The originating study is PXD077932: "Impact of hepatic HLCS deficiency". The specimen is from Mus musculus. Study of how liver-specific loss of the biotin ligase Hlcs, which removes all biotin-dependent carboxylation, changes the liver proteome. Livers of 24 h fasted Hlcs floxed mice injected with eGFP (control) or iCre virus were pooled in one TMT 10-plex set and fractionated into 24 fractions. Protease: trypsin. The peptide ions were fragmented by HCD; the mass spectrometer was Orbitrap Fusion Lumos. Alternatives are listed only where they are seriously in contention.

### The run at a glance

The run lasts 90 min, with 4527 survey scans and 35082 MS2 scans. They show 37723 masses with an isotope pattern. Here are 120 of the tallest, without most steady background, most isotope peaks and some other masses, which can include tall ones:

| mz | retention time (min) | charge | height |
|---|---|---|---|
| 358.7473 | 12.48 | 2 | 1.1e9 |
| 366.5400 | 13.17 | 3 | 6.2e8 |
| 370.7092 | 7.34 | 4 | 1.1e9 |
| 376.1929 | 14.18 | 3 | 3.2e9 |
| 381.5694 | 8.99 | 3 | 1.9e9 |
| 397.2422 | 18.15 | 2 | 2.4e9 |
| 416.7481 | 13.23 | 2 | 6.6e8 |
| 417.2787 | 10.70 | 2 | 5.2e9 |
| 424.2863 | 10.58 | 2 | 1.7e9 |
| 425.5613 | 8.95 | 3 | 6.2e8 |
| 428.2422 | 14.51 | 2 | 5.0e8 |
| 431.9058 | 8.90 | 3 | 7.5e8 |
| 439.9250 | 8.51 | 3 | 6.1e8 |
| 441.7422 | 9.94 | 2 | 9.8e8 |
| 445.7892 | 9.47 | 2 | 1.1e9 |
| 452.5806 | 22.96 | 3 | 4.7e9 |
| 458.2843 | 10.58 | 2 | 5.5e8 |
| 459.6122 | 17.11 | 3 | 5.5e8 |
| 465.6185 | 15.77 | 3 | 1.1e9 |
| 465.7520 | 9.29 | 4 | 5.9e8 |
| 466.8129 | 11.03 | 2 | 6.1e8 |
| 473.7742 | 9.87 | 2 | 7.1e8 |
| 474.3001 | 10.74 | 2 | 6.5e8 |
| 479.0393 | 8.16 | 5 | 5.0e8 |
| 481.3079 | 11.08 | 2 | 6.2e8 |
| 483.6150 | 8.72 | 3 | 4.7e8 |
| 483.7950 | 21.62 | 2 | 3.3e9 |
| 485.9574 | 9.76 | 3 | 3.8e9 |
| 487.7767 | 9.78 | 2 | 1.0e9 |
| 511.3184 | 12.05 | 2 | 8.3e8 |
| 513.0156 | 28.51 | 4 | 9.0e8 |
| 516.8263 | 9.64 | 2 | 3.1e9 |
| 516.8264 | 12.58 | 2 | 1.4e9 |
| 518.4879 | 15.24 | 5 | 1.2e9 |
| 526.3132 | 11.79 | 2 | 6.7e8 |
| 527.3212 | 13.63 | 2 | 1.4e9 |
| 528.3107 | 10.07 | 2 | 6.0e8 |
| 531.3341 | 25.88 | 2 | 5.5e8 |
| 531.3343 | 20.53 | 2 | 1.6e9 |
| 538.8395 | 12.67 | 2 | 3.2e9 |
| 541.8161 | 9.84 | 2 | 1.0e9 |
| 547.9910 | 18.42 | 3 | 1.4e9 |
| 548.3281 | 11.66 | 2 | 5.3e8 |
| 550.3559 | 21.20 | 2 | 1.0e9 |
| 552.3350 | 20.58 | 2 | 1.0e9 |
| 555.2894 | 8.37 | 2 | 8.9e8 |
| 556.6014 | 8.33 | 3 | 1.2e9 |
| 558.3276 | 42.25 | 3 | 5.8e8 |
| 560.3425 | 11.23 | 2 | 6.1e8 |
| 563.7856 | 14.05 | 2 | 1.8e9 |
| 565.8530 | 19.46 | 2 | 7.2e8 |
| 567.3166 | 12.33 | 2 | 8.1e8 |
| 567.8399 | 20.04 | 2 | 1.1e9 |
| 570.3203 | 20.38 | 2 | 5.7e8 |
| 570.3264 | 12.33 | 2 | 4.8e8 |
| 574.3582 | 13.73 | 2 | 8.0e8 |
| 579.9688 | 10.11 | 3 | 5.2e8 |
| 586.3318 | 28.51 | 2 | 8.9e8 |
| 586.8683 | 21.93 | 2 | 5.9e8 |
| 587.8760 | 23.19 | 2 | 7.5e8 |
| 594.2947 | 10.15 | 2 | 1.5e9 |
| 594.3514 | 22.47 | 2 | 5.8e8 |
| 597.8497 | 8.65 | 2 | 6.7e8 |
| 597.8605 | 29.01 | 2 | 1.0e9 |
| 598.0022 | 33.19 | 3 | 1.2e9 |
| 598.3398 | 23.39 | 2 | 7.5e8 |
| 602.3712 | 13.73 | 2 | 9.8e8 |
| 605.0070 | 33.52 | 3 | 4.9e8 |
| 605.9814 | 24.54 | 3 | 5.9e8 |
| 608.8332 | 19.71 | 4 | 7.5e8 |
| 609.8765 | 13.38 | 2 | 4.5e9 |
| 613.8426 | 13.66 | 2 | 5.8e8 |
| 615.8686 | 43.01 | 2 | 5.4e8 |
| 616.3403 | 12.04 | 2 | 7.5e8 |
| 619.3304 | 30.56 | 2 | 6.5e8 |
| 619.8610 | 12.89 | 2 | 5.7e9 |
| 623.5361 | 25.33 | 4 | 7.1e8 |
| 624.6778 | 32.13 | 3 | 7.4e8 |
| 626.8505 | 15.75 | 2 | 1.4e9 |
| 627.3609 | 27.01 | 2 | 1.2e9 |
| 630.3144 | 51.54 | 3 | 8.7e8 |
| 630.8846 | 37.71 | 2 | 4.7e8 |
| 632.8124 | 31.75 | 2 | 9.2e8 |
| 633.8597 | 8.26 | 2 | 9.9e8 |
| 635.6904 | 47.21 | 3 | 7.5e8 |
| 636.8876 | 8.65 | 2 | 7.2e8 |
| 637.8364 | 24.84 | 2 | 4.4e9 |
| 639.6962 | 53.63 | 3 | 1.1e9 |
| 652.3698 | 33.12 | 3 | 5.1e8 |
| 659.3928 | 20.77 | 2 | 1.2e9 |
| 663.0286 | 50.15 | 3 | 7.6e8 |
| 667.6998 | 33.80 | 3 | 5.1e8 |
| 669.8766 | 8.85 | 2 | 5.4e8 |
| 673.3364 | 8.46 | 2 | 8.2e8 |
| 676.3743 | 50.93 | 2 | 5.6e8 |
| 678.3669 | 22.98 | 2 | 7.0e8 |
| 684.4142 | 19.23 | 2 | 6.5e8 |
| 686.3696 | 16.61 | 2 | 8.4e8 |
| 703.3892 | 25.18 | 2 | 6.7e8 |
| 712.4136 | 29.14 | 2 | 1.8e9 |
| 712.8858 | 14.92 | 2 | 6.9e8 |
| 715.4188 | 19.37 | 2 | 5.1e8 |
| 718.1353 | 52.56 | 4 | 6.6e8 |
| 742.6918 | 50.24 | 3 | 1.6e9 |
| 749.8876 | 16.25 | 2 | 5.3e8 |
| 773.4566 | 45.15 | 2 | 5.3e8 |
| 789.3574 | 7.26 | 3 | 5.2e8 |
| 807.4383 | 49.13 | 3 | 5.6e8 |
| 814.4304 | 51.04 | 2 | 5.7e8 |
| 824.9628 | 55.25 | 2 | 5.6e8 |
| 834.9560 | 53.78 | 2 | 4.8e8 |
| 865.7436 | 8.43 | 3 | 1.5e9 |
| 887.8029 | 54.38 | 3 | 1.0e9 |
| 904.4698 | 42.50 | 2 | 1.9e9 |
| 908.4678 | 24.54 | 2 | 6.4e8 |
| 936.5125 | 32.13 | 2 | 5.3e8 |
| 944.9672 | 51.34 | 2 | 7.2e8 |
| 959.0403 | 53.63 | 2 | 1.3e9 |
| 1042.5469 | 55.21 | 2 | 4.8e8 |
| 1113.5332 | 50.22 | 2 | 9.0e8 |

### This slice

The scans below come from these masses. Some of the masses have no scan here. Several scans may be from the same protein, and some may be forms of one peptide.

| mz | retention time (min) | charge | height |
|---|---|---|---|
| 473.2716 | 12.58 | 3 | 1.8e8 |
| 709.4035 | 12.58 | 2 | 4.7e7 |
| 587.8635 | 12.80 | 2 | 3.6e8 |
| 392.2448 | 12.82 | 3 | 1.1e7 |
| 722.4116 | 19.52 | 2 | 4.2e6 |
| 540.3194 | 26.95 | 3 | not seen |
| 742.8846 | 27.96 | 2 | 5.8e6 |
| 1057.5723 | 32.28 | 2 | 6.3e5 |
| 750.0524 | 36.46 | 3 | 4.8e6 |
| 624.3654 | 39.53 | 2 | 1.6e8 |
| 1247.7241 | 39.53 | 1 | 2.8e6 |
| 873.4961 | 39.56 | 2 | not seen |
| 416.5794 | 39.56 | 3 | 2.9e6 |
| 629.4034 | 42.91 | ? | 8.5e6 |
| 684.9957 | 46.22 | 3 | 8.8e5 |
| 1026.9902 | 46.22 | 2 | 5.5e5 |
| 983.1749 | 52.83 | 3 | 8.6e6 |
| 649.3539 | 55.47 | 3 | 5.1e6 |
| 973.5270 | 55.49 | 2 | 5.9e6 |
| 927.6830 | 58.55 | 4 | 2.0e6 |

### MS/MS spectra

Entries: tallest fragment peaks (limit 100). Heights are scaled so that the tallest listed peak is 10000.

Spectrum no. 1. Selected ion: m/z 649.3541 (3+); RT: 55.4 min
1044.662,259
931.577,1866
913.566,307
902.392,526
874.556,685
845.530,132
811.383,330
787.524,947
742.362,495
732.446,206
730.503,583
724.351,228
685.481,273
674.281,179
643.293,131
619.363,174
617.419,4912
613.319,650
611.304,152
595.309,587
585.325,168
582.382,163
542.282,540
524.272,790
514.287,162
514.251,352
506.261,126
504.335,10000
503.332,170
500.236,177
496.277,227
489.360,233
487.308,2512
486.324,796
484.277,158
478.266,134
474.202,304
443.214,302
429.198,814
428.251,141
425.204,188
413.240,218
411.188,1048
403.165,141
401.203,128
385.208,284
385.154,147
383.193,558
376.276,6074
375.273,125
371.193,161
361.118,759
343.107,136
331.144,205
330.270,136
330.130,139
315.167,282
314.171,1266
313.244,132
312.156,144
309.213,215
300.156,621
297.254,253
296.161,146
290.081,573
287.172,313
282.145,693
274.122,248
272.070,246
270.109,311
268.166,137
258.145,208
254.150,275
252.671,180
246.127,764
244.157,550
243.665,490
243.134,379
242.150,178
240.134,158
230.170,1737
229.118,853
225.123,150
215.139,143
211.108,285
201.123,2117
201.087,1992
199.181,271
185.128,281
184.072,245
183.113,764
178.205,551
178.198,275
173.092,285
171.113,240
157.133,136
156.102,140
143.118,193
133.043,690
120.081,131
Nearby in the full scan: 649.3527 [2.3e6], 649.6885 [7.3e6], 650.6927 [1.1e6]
Candidate: EVAELAEC[Carbamidomethyl]IGSGLIQK[TMT6plex], probability 0.99
Source protein: Long-chain-fatty-acid--CoA ligase 1 (Acsl1, P41216)
What each peak is: immonium C(cam) at 133.043 | int(VA-CO) at 143.118 | int(LA-CO) at 157.133 | int(VA) at 171.113 | int(AE-CO) at 173.092 | int(LA) at 185.128 | int(AE) at 201.087 | a2 at 201.123 | b2-H2O at 211.108 | int(EL-CO) at 215.139 | int(EL-H2O) at 225.123 | b2 at 229.118 | whole tag at 230.170 | int(IGS-H2O) at 240.134 | int(IQ) at 242.150 | int(EL) at 243.134 | y2-NH3^2+ at 244.157 | int(C[Carbamidomethyl]I-CO) at 246.127 | y2^2+ at 252.671 | int(IGS) at 258.145 | int(EC[Carbamidomethyl]-H2O) at 272.070 | int(C[Carbamidomethyl]I) at 274.122 | b3-H2O at 282.145 | int(EC[Carbamidomethyl]) at 290.081 | int(AEL-H2O) at 296.161 | b3 at 300.156 | y3^2+ at 309.213 | int(AEL) at 314.171 | int(IGSG) at 315.167 | int(C[Carbamidomethyl]IG) at 331.144 | int(AEC[Carbamidomethyl]-H2O) at 343.107 | int(AEC[Carbamidomethyl]) at 361.118 | y1 at 376.276 | int(EC[Carbamidomethyl]I-H2O) at 385.154 | int(AELA) at 385.208 | a4 at 401.203 | int(EC[Carbamidomethyl]I) at 403.165 | b4-H2O at 411.188 | int(VAEL) at 413.240 | b4 at 429.198 | int(ELAE) at 443.214 | int(LAEC[Carbamidomethyl]) at 474.202 | y2-H2O at 486.324 | y2-NH3 at 487.308 | y2 at 504.335 | a5 at 514.287 | b5-H2O at 524.272 | b5 at 542.282 | a6 at 585.325 | b6-H2O at 595.309 | b6 at 613.319 | y3 at 617.419 | b7-H2O at 724.351 | y4 at 730.503 | b7 at 742.362 | y5 at 787.524 | y6 at 874.556 | b8 at 902.392 | y7-H2O at 913.566 | y7 at 931.577 | y8 at 1044.662

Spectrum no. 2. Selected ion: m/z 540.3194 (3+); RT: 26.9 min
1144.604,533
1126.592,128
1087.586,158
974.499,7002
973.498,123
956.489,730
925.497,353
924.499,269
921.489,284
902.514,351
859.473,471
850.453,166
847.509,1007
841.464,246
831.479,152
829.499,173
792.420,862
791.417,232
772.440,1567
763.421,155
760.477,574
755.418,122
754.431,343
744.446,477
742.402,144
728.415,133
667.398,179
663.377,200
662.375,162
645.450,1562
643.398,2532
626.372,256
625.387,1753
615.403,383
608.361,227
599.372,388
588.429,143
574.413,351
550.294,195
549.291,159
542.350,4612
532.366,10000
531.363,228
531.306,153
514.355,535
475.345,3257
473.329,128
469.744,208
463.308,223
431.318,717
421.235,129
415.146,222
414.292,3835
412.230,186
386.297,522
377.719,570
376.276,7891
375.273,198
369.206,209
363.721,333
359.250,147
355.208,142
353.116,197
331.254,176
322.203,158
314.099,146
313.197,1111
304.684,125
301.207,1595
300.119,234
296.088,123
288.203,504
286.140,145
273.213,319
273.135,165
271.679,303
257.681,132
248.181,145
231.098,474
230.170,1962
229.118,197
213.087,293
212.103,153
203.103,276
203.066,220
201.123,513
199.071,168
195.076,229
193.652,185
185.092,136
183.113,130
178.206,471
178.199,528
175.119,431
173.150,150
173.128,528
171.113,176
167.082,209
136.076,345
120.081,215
Candidate: [TMT6plex]-AIQTESDLGVK[TMT6plex], probability 0.99
Source protein: Large ribosomal subunit protein mL46 (Mrpl46, Q9EQI8)
What each peak is: int(LG) at 171.113 | int(DL-CO) at 201.123 | int(SD) at 203.066 | int(TE-CO) at 203.103 | int(TE-H2O) at 213.087 | int(DL) at 229.118 | whole tag at 230.170 | int(TE) at 231.098 | a1 at 273.213 | int(DLG) at 286.140 | b1 at 301.207 | y1-NH3 at 359.250 | y1 at 376.276 | a2 at 386.297 | b2 at 414.292 | y2 at 475.345 | a3 at 514.355 | y3 at 532.366 | b3 at 542.350 | a4 at 615.403 | b4-H2O at 625.387 | b4-NH3 at 626.372 | b4 at 643.398 | y4 at 645.450 | a5 at 744.446 | b5-H2O at 754.431 | b5-NH3 at 755.418 | y5 at 760.477 | b5 at 772.440 | y6-H2O at 829.499 | a6 at 831.479 | b6-H2O at 841.464 | y6 at 847.509 | b6 at 859.473 | b7-H2O at 956.489 | b7 at 974.499 | b8 at 1087.586 | b9-H2O at 1126.592 | b9 at 1144.604

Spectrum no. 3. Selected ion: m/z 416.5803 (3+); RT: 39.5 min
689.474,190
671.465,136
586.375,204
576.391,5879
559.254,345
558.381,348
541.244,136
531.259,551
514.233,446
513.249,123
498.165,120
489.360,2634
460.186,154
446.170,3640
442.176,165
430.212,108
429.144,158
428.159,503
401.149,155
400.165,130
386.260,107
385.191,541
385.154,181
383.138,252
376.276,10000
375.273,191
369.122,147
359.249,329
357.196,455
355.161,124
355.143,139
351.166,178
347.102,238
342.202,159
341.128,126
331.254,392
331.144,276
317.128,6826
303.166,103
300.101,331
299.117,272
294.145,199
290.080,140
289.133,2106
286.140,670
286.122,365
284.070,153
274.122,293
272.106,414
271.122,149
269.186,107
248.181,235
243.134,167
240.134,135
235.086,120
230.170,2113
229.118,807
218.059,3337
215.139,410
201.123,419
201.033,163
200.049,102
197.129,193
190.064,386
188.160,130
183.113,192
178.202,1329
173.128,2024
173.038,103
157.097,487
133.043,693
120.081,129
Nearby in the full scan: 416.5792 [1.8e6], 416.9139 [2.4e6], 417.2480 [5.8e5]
Candidate: C[Carbamidomethyl]GVEIISLK[TMT6plex], probability 0.99
Source protein: Long-chain-fatty-acid--CoA ligase 1 (Acsl1, P41216)
What each peak is: a1 at 133.043 | int(GV) at 157.097 | int(IS-CO) at 173.128 | int(IS-H2O) at 183.113 | a2 at 190.064 | b2-H2O at 200.049 | int(IS) at 201.123 | int(EI-CO) at 215.139 | b2 at 218.059 | int(VE) at 229.118 | whole tag at 230.170 | int(EI) at 243.134 | int(GVE) at 286.140 | a3 at 289.133 | b3-H2O at 299.117 | b3 at 317.128 | int(VEI) at 342.202 | y1-NH3 at 359.249 | y1 at 376.276 | b4-H2O at 428.159 | b4 at 446.170 | y2 at 489.360 | a5 at 531.259 | b5-H2O at 541.244 | y3-H2O at 558.381 | b5 at 559.254 | y3 at 576.391 | y4-H2O at 671.465 | y4 at 689.474

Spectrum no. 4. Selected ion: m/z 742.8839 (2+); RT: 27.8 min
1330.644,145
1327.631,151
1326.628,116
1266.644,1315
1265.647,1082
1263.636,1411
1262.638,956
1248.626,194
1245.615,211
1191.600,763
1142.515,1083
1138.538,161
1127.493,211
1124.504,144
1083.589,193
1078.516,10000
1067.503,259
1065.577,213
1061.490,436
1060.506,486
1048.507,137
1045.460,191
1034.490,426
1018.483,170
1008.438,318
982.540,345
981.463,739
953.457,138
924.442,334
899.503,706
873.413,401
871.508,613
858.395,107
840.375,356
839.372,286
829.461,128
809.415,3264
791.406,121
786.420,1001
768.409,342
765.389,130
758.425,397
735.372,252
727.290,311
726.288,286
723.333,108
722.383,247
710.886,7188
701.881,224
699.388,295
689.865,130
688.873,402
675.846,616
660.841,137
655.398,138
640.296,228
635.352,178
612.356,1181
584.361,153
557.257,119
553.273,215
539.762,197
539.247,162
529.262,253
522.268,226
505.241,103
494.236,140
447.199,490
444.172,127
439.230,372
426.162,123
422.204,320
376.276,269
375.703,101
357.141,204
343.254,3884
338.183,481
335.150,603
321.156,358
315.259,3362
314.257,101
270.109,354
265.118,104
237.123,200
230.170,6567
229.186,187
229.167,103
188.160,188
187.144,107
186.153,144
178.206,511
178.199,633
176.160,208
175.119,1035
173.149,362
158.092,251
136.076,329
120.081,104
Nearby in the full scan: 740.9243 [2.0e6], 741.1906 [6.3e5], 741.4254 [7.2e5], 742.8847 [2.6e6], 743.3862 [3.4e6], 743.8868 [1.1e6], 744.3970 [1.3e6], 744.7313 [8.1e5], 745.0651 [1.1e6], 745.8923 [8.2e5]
Candidate: [TMT6plex]-LPGDSSLM[Oxidation]TYR, probability 0.99
Source protein: DDB1- and CUL4-associated factor 11 (Dcaf11, Q91VU6)
What each peak is: immonium Y at 136.076 | y1-NH3 at 158.092 | y1 at 175.119 | whole tag at 230.170 | int(PGD) at 270.109 | a1 at 315.259 | y2-NH3 at 321.156 | y2 at 338.183 | b1 at 343.254 | int(PGDS) at 357.141 | y3-NH3 at 422.204 | y3 at 439.230 | int(PGDSS) at 444.172 | y4-CH4SO at 522.268 | int(PGDSSL) at 557.257 | a4 at 584.361 | b4 at 612.356 | y5-CH4SO at 635.352 | b5 at 699.388 | precursor-CH4SO^2+ at 710.886 | y6-CH4SO at 722.383 | a6 at 758.425 | b6-H2O at 768.409 | b6 at 786.420 | y7-CH4SO at 809.415 | a7 at 871.508 | y7 at 873.413 | b7 at 899.503 | y8-CH4SO at 924.442 | y9-CH4SO at 981.463 | b8-CH4SO at 982.540 | y9 at 1045.460 | y10-CH4SO at 1078.516 | b9-CH4SO at 1083.589 | y10-H2O at 1124.504 | y10 at 1142.515

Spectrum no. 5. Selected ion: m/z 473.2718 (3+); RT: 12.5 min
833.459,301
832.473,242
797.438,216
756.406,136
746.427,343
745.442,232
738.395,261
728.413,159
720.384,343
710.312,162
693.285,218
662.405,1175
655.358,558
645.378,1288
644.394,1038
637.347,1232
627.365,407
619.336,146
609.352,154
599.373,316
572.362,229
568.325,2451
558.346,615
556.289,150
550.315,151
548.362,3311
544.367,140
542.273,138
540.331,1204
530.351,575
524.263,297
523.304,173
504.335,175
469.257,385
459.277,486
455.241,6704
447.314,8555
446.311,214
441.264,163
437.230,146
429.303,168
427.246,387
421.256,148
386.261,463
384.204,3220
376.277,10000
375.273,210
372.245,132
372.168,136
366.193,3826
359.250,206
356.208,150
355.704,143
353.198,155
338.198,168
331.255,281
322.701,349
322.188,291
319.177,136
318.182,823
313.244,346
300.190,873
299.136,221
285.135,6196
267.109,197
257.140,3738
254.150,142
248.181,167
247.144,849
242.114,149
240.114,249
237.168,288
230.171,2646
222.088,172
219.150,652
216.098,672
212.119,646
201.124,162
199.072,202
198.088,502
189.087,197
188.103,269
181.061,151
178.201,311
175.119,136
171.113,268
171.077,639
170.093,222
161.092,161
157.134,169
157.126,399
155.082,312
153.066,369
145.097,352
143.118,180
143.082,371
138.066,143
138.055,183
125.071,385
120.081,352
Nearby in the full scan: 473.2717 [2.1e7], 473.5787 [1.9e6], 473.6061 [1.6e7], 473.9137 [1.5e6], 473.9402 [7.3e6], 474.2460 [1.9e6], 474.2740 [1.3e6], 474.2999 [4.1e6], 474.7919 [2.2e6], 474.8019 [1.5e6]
Candidate: HFVALSTNTAK[TMT6plex], probability 0.99
Source protein: Glucose-6-phosphate isomerase (Gpi, P06745)
What each peak is: immonium F at 120.081 | int(VA-CO) at 143.118 | int(ST-CO) at 161.092 | int(ST-H2O) at 171.077 | int(VA) at 171.113 | int(TN-CO) at 188.103 | int(ST) at 189.087 | int(TN-H2O) at 198.088 | int(LS) at 201.124 | int(TN) at 216.098 | int(FV-CO) at 219.150 | whole tag at 230.171 | int(FV) at 247.144 | a2 at 257.140 | b2 at 285.135 | int(FVA) at 318.182 | b6-H2O^2+ at 319.177 | y4-H2O^2+ at 322.701 | a3 at 356.208 | y1-NH3 at 359.250 | b3-H2O at 366.193 | y1 at 376.277 | b3 at 384.204 | a4 at 427.246 | y2-H2O at 429.303 | b4-H2O at 437.230 | y2 at 447.314 | b4 at 455.241 | y3-H2O at 530.351 | a5 at 540.331 | y3 at 548.362 | b5-H2O at 550.315 | b5 at 568.325 | a6 at 627.365 | b6-H2O at 637.347 | y4-H2O at 644.394 | y4-NH3 at 645.378 | b6 at 655.358 | y4 at 662.405 | a7 at 728.413 | b7-H2O at 738.395 | y5-H2O at 745.442 | y5-NH3 at 746.427 | b7 at 756.406 | y6-H2O at 832.473 | y6-NH3 at 833.459

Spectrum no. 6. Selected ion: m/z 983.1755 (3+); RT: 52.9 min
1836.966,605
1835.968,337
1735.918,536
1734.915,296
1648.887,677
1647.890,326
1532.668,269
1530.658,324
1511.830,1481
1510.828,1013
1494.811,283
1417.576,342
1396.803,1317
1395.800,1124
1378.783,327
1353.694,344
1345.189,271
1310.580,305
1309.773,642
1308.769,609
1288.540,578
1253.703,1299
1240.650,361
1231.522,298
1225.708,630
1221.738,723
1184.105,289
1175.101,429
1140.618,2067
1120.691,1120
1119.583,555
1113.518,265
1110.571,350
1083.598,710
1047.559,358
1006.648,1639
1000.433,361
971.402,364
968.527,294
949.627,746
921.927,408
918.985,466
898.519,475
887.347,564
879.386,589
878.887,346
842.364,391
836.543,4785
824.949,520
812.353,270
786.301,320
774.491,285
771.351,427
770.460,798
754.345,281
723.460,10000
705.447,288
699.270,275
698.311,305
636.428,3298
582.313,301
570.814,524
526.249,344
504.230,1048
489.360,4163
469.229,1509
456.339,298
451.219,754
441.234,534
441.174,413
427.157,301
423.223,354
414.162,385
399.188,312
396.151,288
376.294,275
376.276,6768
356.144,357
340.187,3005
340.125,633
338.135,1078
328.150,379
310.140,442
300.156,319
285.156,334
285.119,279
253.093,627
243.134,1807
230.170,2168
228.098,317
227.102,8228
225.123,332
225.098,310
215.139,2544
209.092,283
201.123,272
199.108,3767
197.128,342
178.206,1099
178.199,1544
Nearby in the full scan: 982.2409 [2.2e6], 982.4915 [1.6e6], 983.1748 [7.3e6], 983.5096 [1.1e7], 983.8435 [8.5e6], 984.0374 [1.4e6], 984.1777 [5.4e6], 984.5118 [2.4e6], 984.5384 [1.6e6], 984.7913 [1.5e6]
Candidate: IEPELEGSSAVTSHDSSTNGLISFIK[TMT6plex], probability 0.99
Source protein: Glucose-6-phosphate isomerase (Gpi, P06745)
What each peak is: int(EP-CO) at 199.108 | int(VT) at 201.123 | int(EP-H2O) at 209.092 | a2 at 215.139 | int(SH) at 225.098 | b2-H2O at 225.123 | int(EP) at 227.102 | whole tag at 230.170 | b2 at 243.134 | int(HD) at 253.093 | int(NGL) at 285.156 | int(LEG) at 300.156 | int(EPE-H2O) at 338.135 | int(SHD) at 340.125 | b3 at 340.187 | int(EPE) at 356.144 | y1 at 376.276 | int(SHDS) at 427.157 | int(TSHD) at 441.174 | a4 at 441.234 | b4-H2O at 451.219 | b4 at 469.229 | y2 at 489.360 | int(PELEG) at 526.249 | b5 at 582.313 | y3 at 636.428 | y4-H2O at 705.447 | y4 at 723.460 | y5 at 836.543 | y6 at 949.627 | y7 at 1006.648 | y20-NH3^2+ at 1110.571 | y8 at 1120.691 | y21-NH3^2+ at 1175.101 | y9 at 1221.738 | y10 at 1308.769 | y10 iso1 at 1309.773 | y11-NH3 at 1378.783 | y11 at 1395.800 | y11 iso1 at 1396.803 | y12 at 1510.828 | y12 iso1 at 1511.830 | y13 at 1647.890 | y14 at 1734.915 | y14 iso1 at 1735.918 | y15 at 1835.968 | y15 iso1 at 1836.966

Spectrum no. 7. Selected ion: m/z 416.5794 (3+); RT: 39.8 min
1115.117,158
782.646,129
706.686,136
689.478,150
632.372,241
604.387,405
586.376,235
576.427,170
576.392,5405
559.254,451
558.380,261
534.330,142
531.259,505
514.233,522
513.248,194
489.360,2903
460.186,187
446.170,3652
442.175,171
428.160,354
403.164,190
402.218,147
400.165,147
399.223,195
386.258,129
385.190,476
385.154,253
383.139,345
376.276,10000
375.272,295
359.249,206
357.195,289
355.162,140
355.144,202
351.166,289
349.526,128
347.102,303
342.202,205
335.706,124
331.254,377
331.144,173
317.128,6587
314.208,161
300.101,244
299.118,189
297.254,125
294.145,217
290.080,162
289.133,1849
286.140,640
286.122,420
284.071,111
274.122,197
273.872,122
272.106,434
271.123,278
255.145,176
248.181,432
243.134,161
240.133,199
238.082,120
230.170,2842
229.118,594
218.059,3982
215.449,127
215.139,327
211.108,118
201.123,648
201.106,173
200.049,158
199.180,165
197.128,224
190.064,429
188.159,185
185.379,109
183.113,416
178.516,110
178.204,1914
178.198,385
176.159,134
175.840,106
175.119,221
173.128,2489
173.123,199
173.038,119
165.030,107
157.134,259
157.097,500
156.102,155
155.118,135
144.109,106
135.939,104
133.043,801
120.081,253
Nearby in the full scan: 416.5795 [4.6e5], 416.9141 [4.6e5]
The same precursor as scan 3 and at about the same time. Recurring here: that scan's b2, b3, b4, b5, y1, y2, y3 and y4.
Candidate: C[Carbamidomethyl]GVEIISLK[TMT6plex], probability 0.99
Source protein: Long-chain-fatty-acid--CoA ligase 1 (Acsl1, P41216)
What each peak is: a1 at 133.043 | int(GV) at 157.097 | int(IS-CO) at 173.128 | int(IS-H2O) at 183.113 | a2 at 190.064 | b2-H2O at 200.049 | int(IS) at 201.123 | int(VE-H2O) at 211.108 | int(EI-CO) at 215.139 | b2 at 218.059 | int(VE) at 229.118 | whole tag at 230.170 | int(EI) at 243.134 | int(GVE) at 286.140 | a3 at 289.133 | b3-H2O at 299.118 | int(IIS) at 314.208 | b3 at 317.128 | int(VEI) at 342.202 | y1-NH3 at 359.249 | y1 at 376.276 | int(GVEI) at 399.223 | b4-H2O at 428.160 | b4 at 446.170 | y2 at 489.360 | a5 at 531.259 | y3-H2O at 558.380 | b5 at 559.254 | y3 at 576.392 | y4 at 689.478

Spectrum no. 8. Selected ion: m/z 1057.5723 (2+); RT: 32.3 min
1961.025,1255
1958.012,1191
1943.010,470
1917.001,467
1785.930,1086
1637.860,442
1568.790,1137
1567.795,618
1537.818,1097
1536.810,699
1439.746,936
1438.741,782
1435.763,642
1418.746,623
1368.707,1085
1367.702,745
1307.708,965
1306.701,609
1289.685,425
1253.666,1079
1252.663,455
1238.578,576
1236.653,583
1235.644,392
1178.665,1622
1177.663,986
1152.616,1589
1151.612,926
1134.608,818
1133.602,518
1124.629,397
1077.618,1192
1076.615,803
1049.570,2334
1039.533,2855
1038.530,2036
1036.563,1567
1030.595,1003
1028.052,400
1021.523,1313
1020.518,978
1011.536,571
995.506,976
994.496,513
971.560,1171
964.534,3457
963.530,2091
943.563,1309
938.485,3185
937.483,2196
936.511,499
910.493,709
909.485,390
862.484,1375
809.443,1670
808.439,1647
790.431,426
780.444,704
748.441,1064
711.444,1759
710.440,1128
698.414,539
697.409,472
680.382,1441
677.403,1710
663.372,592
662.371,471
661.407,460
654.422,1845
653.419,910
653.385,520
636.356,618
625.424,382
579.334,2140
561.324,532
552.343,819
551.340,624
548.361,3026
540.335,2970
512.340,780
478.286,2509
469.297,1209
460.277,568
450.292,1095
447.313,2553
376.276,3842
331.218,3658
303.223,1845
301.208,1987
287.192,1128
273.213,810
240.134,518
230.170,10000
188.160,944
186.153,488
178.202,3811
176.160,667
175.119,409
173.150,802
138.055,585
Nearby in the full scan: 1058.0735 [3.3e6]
Candidate: [TMT6plex]-TFTTQETITNAETAK[TMT6plex], probability 0.99
Source protein: Glucose-6-phosphate isomerase (Gpi, P06745)
What each peak is: whole tag at 230.170 | a1 at 303.223 | b1 at 331.218 | y1 at 376.276 | y2 at 447.313 | a2 at 450.292 | b2-H2O at 460.277 | b2 at 478.286 | y3 at 548.361 | a3 at 551.340 | b3-H2O at 561.324 | b3 at 579.334 | b4-H2O at 662.371 | y4 at 677.403 | b4 at 680.382 | y5 at 748.441 | a5 at 780.444 | b5-H2O at 790.431 | b5 at 808.439 | b5 iso1 at 809.443 | y6 at 862.484 | a6 at 909.485 | b6 at 937.483 | y7 at 963.530 | b7-H2O at 1020.518 | b7 at 1038.530 | y8 at 1076.615 | b8-H2O at 1133.602 | b8 at 1151.612 | y9 at 1177.663 | b9-NH3 at 1235.644 | b9-NH3 iso1 at 1236.653 | b9 at 1252.663 | y10-NH3 at 1289.685 | y10 at 1306.701 | y10 iso1 at 1307.708

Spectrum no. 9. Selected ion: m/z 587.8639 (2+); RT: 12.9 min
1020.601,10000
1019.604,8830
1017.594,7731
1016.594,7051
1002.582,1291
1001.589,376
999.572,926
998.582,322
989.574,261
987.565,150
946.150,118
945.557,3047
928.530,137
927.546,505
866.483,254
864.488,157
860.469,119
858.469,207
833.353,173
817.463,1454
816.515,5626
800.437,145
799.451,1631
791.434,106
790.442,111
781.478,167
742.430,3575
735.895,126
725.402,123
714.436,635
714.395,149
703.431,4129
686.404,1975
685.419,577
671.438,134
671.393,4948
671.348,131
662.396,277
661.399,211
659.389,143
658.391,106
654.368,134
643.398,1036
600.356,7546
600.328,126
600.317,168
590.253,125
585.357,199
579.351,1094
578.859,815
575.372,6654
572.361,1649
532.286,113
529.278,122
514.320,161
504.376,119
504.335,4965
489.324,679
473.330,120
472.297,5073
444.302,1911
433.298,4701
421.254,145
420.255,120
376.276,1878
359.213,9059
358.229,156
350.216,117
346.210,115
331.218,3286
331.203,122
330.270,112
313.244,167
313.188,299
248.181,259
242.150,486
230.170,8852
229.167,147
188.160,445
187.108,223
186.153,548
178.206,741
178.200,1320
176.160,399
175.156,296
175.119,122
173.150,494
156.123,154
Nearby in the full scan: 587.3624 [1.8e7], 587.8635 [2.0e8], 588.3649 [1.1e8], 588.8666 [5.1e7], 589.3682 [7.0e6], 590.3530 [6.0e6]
Candidate: [TMT6plex]-ELQAAGK[TMT6plex], probability 0.99
Source protein: Glucose-6-phosphate isomerase (Gpi, P06745)
What each peak is: whole tag at 230.170 | int(LQ) at 242.150 | int(LQA) at 313.188 | a1 at 331.218 | b1 at 359.213 | y1 at 376.276 | y2 at 433.298 | a2 at 444.302 | b2 at 472.297 | y3 at 504.335 | a3 at 572.361 | y4 at 575.372 | precursor-H2O^2+ at 578.859 | precursor-NH3^2+ at 579.351 | b3 at 600.356 | a4 at 643.398 | b4-NH3 at 654.368 | b4 at 671.393 | y5-NH3 at 686.404 | y5 at 703.431 | a5 at 714.436 | b5-NH3 at 725.402 | b5 at 742.430 | b6 at 799.451 | y6 at 816.515

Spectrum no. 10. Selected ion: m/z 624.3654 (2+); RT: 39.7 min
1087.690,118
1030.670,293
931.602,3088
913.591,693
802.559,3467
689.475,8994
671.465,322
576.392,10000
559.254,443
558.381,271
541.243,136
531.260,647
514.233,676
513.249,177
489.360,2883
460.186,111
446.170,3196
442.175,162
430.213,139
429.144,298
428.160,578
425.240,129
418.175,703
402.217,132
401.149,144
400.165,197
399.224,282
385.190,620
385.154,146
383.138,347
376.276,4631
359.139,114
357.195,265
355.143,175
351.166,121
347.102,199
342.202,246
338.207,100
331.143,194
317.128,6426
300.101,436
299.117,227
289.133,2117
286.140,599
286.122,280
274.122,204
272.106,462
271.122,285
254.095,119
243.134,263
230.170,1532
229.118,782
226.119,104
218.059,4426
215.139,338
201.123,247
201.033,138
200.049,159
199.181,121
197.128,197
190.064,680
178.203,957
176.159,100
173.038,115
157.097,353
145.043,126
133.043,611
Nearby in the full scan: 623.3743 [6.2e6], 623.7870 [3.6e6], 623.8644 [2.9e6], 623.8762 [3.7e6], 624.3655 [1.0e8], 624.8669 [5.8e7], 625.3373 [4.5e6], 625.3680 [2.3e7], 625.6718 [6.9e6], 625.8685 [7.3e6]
The same neutral mass as scan 7, in a different charge state and at about the same time. Recurring here: scan 7's b2, b3, b4, b5, y1, y2, y3 and y4.
Candidate: C[Carbamidomethyl]GVEIISLK[TMT6plex], probability 0.99
Source protein: Long-chain-fatty-acid--CoA ligase 1 (Acsl1, P41216)
What each peak is: a1 at 133.043 | int(GV) at 157.097 | a2 at 190.064 | b2-H2O at 200.049 | int(IS) at 201.123 | int(EI-CO) at 215.139 | b2 at 218.059 | int(VE) at 229.118 | whole tag at 230.170 | int(EI) at 243.134 | int(GVE) at 286.140 | a3 at 289.133 | b3-H2O at 299.117 | b3 at 317.128 | int(VEI) at 342.202 | y1 at 376.276 | int(GVEI) at 399.224 | a4 at 418.175 | b4-H2O at 428.160 | b4 at 446.170 | y2 at 489.360 | a5 at 531.260 | b5-H2O at 541.243 | y3-H2O at 558.381 | b5 at 559.254 | y3 at 576.392 | y4-H2O at 671.465 | y4 at 689.475 | y5 at 802.559 | y6-H2O at 913.591 | y6 at 931.602 | y7 at 1030.670 | y8 at 1087.690

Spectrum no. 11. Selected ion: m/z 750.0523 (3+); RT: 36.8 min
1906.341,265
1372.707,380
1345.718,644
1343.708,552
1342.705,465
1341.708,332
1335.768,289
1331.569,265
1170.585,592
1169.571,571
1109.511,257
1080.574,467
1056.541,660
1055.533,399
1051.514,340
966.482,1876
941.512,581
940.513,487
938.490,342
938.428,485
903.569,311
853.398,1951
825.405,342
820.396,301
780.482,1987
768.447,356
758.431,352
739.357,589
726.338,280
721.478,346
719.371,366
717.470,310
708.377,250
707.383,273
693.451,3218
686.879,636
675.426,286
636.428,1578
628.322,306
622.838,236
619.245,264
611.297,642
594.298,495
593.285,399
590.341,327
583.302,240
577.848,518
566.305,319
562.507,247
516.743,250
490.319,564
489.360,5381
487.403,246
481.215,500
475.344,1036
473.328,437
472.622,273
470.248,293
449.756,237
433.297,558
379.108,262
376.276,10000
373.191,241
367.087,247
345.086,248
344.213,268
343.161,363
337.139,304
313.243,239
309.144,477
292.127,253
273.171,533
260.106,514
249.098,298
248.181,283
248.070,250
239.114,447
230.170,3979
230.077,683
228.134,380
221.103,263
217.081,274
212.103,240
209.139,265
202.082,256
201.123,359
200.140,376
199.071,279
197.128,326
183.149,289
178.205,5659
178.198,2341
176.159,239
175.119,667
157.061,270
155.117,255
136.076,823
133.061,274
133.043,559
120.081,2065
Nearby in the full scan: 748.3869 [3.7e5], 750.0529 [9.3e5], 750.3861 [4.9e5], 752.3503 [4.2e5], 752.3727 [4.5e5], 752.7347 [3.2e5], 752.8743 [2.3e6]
Candidate: GAMITHQNIINDC[Carbamidomethyl]SGFIK[TMT6plex], probability 0.99
Source protein: Long-chain-fatty-acid--CoA ligase 1 (Acsl1, P41216)
What each peak is: immonium F at 120.081 | immonium C(cam) at 133.043 | int(NI-CO) at 200.140 | int(ND-CO) at 202.082 | int(TH-H2O) at 221.103 | int(NI) at 228.134 | int(ND) at 230.077 | whole tag at 230.170 | int(TH) at 239.114 | int(C[Carbamidomethyl]S) at 248.070 | b3 at 260.106 | int(SGF) at 292.127 | int(IND) at 343.161 | b4 at 373.191 | y1 at 376.276 | int(THQN) at 481.215 | y2 at 489.360 | a6 at 583.302 | b6-H2O at 593.285 | b6 at 611.297 | y3 at 636.428 | y4 at 693.451 | b7 at 739.357 | y5 at 780.482 | a8 at 825.405 | b8 at 853.398 | y14^2+ at 938.490 | y6 at 940.513 | y6 iso1 at 941.512 | b9 at 966.482 | y7 at 1055.533 | y8 at 1169.571 | y8 iso1 at 1170.585

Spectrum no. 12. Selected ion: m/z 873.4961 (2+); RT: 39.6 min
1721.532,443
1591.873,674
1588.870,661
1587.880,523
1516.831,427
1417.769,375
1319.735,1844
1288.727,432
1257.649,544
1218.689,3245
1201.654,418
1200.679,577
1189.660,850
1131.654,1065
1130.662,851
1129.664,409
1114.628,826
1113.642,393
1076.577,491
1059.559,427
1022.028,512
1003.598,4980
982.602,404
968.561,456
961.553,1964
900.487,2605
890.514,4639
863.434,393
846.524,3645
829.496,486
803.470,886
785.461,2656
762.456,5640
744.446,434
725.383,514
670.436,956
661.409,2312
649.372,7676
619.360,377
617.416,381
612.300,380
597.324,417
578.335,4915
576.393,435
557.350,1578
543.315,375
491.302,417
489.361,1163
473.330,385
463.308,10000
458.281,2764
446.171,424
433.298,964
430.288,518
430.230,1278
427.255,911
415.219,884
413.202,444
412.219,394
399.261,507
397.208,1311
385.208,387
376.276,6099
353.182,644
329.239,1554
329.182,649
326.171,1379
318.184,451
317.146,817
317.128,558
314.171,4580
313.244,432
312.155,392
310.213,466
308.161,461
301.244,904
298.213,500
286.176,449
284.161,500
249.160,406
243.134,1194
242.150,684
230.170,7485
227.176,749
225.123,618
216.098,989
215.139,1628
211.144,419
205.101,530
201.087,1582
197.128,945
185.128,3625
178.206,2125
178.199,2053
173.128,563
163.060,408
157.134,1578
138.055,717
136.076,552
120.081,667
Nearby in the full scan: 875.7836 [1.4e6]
Candidate: IAELTSQLQLADSK[TMT6plex], probability 0.99
Source protein: Protein phosphatase 1 regulatory subunit 21 (Ppp1r21, Q3TDD9)
What each peak is: a2 at 157.134 | b2 at 185.128 | int(LT-H2O) at 197.128 | int(AE) at 201.087 | int(LT) at 215.139 | int(SQ) at 216.098 | int(EL-H2O) at 225.123 | whole tag at 230.170 | int(QL) at 242.150 | int(EL) at 243.134 | a3 at 286.176 | b3 at 314.171 | int(TSQ) at 317.146 | int(SQL) at 329.182 | y1 at 376.276 | a4 at 399.261 | int(AELT) at 415.219 | b4 at 427.255 | int(LTSQ) at 430.230 | y2 at 463.308 | y3 at 578.335 | b6-H2O at 597.324 | y4 at 649.372 | b7-H2O at 725.383 | y5-H2O at 744.446 | y5 at 762.456 | y6 at 890.514 | y7 at 1003.598 | y8-H2O at 1113.642 | y8-NH3 at 1114.628 | y8 at 1131.654 | y9-H2O at 1200.679 | y9-NH3 at 1201.654 | y9 at 1218.689 | y10 at 1319.735

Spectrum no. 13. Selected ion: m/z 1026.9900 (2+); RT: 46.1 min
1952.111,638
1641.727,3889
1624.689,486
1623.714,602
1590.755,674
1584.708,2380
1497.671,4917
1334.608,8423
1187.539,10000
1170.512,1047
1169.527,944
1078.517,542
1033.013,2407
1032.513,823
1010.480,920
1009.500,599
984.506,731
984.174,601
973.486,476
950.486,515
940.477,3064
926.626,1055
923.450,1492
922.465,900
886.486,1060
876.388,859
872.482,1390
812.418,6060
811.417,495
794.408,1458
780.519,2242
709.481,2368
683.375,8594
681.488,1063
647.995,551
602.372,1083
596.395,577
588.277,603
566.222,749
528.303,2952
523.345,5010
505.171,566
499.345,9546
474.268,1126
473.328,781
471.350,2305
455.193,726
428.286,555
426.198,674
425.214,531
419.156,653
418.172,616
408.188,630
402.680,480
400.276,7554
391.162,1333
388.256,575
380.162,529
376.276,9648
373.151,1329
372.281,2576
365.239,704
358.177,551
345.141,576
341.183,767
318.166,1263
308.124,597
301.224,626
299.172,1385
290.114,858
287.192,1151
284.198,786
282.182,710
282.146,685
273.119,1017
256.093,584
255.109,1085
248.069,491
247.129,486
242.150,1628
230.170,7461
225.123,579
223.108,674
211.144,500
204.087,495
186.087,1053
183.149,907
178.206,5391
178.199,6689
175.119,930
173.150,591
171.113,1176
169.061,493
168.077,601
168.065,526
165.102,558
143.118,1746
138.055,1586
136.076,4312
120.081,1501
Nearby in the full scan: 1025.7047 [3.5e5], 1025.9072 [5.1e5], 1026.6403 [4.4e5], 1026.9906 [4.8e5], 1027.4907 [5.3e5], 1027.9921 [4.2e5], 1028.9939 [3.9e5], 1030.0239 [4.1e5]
Candidate: LGIQGSYFC[Carbamidomethyl]SQEC[Carbamidomethyl]FK[TMT6plex], probability 0.99
Source protein: Methionine aminopeptidase 1 (Metap1, Q8BP48)
What each peak is: immonium F at 120.081 | immonium Y at 136.076 | a2 at 143.118 | b2 at 171.113 | int(QG) at 186.087 | whole tag at 230.170 | int(IQ) at 242.150 | int(C[Carbamidomethyl]S) at 248.069 | int(QGS-H2O) at 255.109 | int(QGS) at 273.119 | b3 at 284.198 | int(GSY-H2O) at 290.114 | int(GIQ) at 299.172 | int(GSY) at 308.124 | int(SQE) at 345.141 | y1 at 376.276 | int(GSYF) at 455.193 | int(C[Carbamidomethyl]SQE) at 505.171 | y2 at 523.345 | y3 at 683.375 | y4-H2O at 794.408 | y4 at 812.418 | y12-H2O^2+ at 876.388 | y5-H2O at 922.465 | y5-NH3 at 923.450 | y5 at 940.477 | y6-H2O at 1009.500 | y6-NH3 at 1010.480 | y7-H2O at 1169.527 | y7-NH3 at 1170.512 | y7 at 1187.539 | y8 at 1334.608 | y9 at 1497.671 | y10 at 1584.708 | y11-H2O at 1623.714 | y11-NH3 at 1624.689 | y11 at 1641.727

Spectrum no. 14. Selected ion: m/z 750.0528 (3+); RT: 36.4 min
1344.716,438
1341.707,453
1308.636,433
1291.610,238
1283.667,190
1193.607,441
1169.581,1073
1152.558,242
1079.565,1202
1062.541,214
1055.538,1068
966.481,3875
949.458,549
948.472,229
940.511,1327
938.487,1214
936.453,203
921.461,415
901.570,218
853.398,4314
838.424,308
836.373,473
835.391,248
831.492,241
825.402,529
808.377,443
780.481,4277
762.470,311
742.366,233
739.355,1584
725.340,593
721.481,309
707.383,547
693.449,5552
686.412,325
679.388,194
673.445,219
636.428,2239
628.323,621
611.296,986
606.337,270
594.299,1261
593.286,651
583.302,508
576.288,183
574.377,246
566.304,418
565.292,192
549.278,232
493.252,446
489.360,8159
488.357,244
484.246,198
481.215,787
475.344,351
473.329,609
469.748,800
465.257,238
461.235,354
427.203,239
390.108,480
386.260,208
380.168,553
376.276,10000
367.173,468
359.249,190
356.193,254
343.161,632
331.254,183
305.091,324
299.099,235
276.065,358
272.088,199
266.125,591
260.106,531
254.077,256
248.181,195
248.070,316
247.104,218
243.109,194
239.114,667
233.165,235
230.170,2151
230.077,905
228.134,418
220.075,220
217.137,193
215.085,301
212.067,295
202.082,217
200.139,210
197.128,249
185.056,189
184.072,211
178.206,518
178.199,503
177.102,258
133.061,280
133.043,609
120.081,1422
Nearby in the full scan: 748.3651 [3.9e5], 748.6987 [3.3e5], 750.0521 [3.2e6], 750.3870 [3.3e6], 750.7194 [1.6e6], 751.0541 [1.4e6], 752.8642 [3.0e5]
The same precursor as scan 11 and at about the same time. Shared peaks include that scan's y2, y3, y4, y5, y6, y7, y8 and y14^2+.
Candidate: GAMITHQNIINDC[Carbamidomethyl]SGFIK[TMT6plex], probability 0.99
Source protein: Long-chain-fatty-acid--CoA ligase 1 (Acsl1, P41216)
What each peak is: immonium F at 120.081 | immonium C(cam) at 133.043 | int(NI-CO) at 200.139 | int(ND-CO) at 202.082 | int(C[Carbamidomethyl]S-CO) at 220.075 | int(NI) at 228.134 | int(ND) at 230.077 | whole tag at 230.170 | int(TH) at 239.114 | int(QN) at 243.109 | int(C[Carbamidomethyl]S) at 248.070 | b3 at 260.106 | int(HQ) at 266.125 | int(DC[Carbamidomethyl]) at 276.065 | int(C[Carbamidomethyl]SG) at 305.091 | int(IND) at 343.161 | int(QNI) at 356.193 | y1-NH3 at 359.249 | int(THQ) at 367.173 | y1 at 376.276 | int(HQN) at 380.168 | int(NDC[Carbamidomethyl]) at 390.108 | b8^2+ at 427.203 | int(THQN) at 481.215 | y2 at 489.360 | int(HQNI) at 493.252 | y8-H2O^2+ at 576.288 | a6 at 583.302 | b6-H2O at 593.286 | b6 at 611.296 | y3 at 636.428 | y4 at 693.449 | b7 at 739.355 | y5-H2O at 762.470 | y5 at 780.481 | a8 at 825.402 | b8-H2O at 835.391 | b8-NH3 at 836.373 | b8 at 853.398 | y14^2+ at 938.487 | y6 at 940.511 | b9-H2O at 948.472 | b9-NH3 at 949.458 | b9 at 966.481 | y7 at 1055.538 | b10-NH3 at 1062.541 | b10 at 1079.565 | y8-NH3 at 1152.558 | y8 at 1169.581 | b11 at 1193.607 | b12-NH3 at 1291.610 | b12 at 1308.636

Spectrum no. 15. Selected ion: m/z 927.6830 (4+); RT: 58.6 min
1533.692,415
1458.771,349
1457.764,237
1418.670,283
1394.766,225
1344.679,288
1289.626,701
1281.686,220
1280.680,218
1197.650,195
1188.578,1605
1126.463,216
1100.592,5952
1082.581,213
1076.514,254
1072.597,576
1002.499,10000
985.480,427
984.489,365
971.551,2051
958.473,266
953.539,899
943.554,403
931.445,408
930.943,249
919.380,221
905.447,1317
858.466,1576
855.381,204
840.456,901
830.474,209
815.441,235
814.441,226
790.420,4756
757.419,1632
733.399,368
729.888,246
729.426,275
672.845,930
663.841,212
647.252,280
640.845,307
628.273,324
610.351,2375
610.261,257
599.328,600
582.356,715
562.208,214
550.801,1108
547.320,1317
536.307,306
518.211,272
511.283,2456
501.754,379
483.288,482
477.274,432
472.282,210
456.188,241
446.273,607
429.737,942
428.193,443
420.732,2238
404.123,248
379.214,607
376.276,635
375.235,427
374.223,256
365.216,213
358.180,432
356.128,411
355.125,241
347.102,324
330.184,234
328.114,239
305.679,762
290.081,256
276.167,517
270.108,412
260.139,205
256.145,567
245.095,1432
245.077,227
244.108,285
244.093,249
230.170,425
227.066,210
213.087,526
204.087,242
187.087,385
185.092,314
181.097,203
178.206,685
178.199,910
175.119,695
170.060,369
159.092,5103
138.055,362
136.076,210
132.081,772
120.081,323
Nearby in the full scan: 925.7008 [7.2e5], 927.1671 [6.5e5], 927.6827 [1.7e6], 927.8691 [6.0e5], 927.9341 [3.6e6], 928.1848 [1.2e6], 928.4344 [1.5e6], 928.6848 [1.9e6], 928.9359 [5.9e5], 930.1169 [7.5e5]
Candidate: [TMT6plex]-SGHVFTIEPM[Oxidation]IC[Carbamidomethyl]EGGWQDETWPDGWTAVTR, probability 0.99
Source protein: Methionine aminopeptidase 1 (Metap1, Q8BP48)
What each peak is: immonium F at 120.081 | immonium W at 159.092 | y1 at 175.119 | int(PD-CO) at 185.092 | int(PD) at 213.087 | int(DE-H2O) at 227.066 | whole tag at 230.170 | int(QD) at 244.093 | int(GW) at 244.108 | int(DE) at 245.077 | int(PM[Oxidation]) at 245.095 | b3^2+ at 256.145 | int(PDG) at 270.108 | y2 at 276.167 | int(C[Carbamidomethyl]E) at 290.081 | b4^2+ at 305.679 | int(C[Carbamidomethyl]EG) at 347.102 | int(PM[Oxidation]I) at 358.180 | b2 at 374.223 | y3 at 375.235 | b5^2+ at 379.214 | int(C[Carbamidomethyl]EGG) at 404.123 | b6-H2O^2+ at 420.732 | b6^2+ at 429.737 | y4 at 446.273 | int(WPDG) at 456.188 | b7-H2O^2+ at 477.274 | a3 at 483.288 | y9^2+ at 501.754 | b3 at 511.283 | int(PM[Oxidation]IC[Carbamidomethyl]) at 518.211 | y5 at 547.320 | b8^2+ at 550.801 | a4 at 582.356 | b9^2+ at 599.328 | b4 at 610.351 | int(PDGWTA) at 628.273 | int(PM[Oxidation]IC[Carbamidomethyl]E) at 647.252 | b10-H2O^2+ at 663.841 | b10^2+ at 672.845 | a5 at 729.426 | y6 at 733.399 | b5 at 757.419 | y7 at 790.420 | a6 at 830.474 | b6-H2O at 840.456 | b6 at 858.466 | y8 at 905.447 | b15^2+ at 930.943 | b15^2+ iso1 at 931.445 | a7 at 943.554 | b7-H2O at 953.539 | b7 at 971.551 | y9-H2O at 984.489 | y9-NH3 at 985.480 | y9 at 1002.499 | a8 at 1072.597 | b8-H2O at 1082.581 | b8 at 1100.592 | y10 at 1188.578 | b9 at 1197.650 | b10-CH4SO at 1280.680 | b10-CH4SO iso1 at 1281.686 | y11 at 1289.626 | b10 at 1344.679 | y12 at 1418.670 | b11 at 1457.764 | b11 iso1 at 1458.771 | y13 at 1533.692

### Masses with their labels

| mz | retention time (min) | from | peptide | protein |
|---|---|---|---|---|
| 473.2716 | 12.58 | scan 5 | HFVALSTNTAK[TMT6plex] | Gpi |
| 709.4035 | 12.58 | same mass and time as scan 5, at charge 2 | HFVALSTNTAK[TMT6plex] | Gpi |
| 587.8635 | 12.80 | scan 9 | [TMT6plex]-ELQAAGK[TMT6plex] | Gpi |
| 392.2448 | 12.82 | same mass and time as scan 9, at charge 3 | [TMT6plex]-ELQAAGK[TMT6plex] | Gpi |
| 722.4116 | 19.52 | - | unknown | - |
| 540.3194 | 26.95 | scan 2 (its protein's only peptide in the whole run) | [TMT6plex]-AIQTESDLGVK[TMT6plex] | Mrpl46 (rests on one peptide) |
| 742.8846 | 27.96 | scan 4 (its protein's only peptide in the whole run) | [TMT6plex]-LPGDSSLM[Oxidation]TYR | Dcaf11 (rests on one peptide) |
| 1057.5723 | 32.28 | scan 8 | [TMT6plex]-TFTTQETITNAETAK[TMT6plex] | Gpi |
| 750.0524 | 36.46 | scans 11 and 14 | GAMITHQNIINDC[Carbamidomethyl]SGFIK[TMT6plex] | Acsl1 |
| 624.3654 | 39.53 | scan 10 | C[Carbamidomethyl]GVEIISLK[TMT6plex] | Acsl1 |
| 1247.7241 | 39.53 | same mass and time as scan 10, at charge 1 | C[Carbamidomethyl]GVEIISLK[TMT6plex] | Acsl1 |
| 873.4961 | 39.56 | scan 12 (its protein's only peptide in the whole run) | IAELTSQLQLADSK[TMT6plex] | Ppp1r21 (rests on one peptide) |
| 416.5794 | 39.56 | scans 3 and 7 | C[Carbamidomethyl]GVEIISLK[TMT6plex] | Acsl1 |
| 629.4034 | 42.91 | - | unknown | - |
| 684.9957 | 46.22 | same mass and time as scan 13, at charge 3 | LGIQGSYFC[Carbamidomethyl]SQEC[Carbamidomethyl]FK[TMT6plex] | Metap1 |
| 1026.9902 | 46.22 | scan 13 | LGIQGSYFC[Carbamidomethyl]SQEC[Carbamidomethyl]FK[TMT6plex] | Metap1 |
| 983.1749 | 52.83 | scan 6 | IEPELEGSSAVTSHDSSTNGLISFIK[TMT6plex] | Gpi |
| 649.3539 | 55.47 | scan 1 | EVAELAEC[Carbamidomethyl]IGSGLIQK[TMT6plex] | Acsl1 |
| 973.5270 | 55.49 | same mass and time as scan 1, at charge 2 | EVAELAEC[Carbamidomethyl]IGSGLIQK[TMT6plex] | Acsl1 |
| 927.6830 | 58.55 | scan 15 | [TMT6plex]-SGHVFTIEPM[Oxidation]IC[Carbamidomethyl]EGGWQDETWPDGWTAVTR | Metap1 |

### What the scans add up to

- Scans 1, 3, 7, 10, 11 and 14: 3 peptides of Long-chain-fatty-acid--CoA ligase 1 (Acsl1, P41216). These scans cover residues 126-141, 242-250 and 286-303 of its 699 residues.
- Scans 5, 6, 8 and 9: 4 peptides of Glucose-6-phosphate isomerase (Gpi, P06745). These scans cover residues 212-226, 242-252, 448-454 and 525-550 of its 558 residues.
- Scans 13 and 15: 2 peptides of Methionine aminopeptidase 1 (Metap1, Q8BP48). These scans cover residues 28-42 and 320-349 of its 386 residues.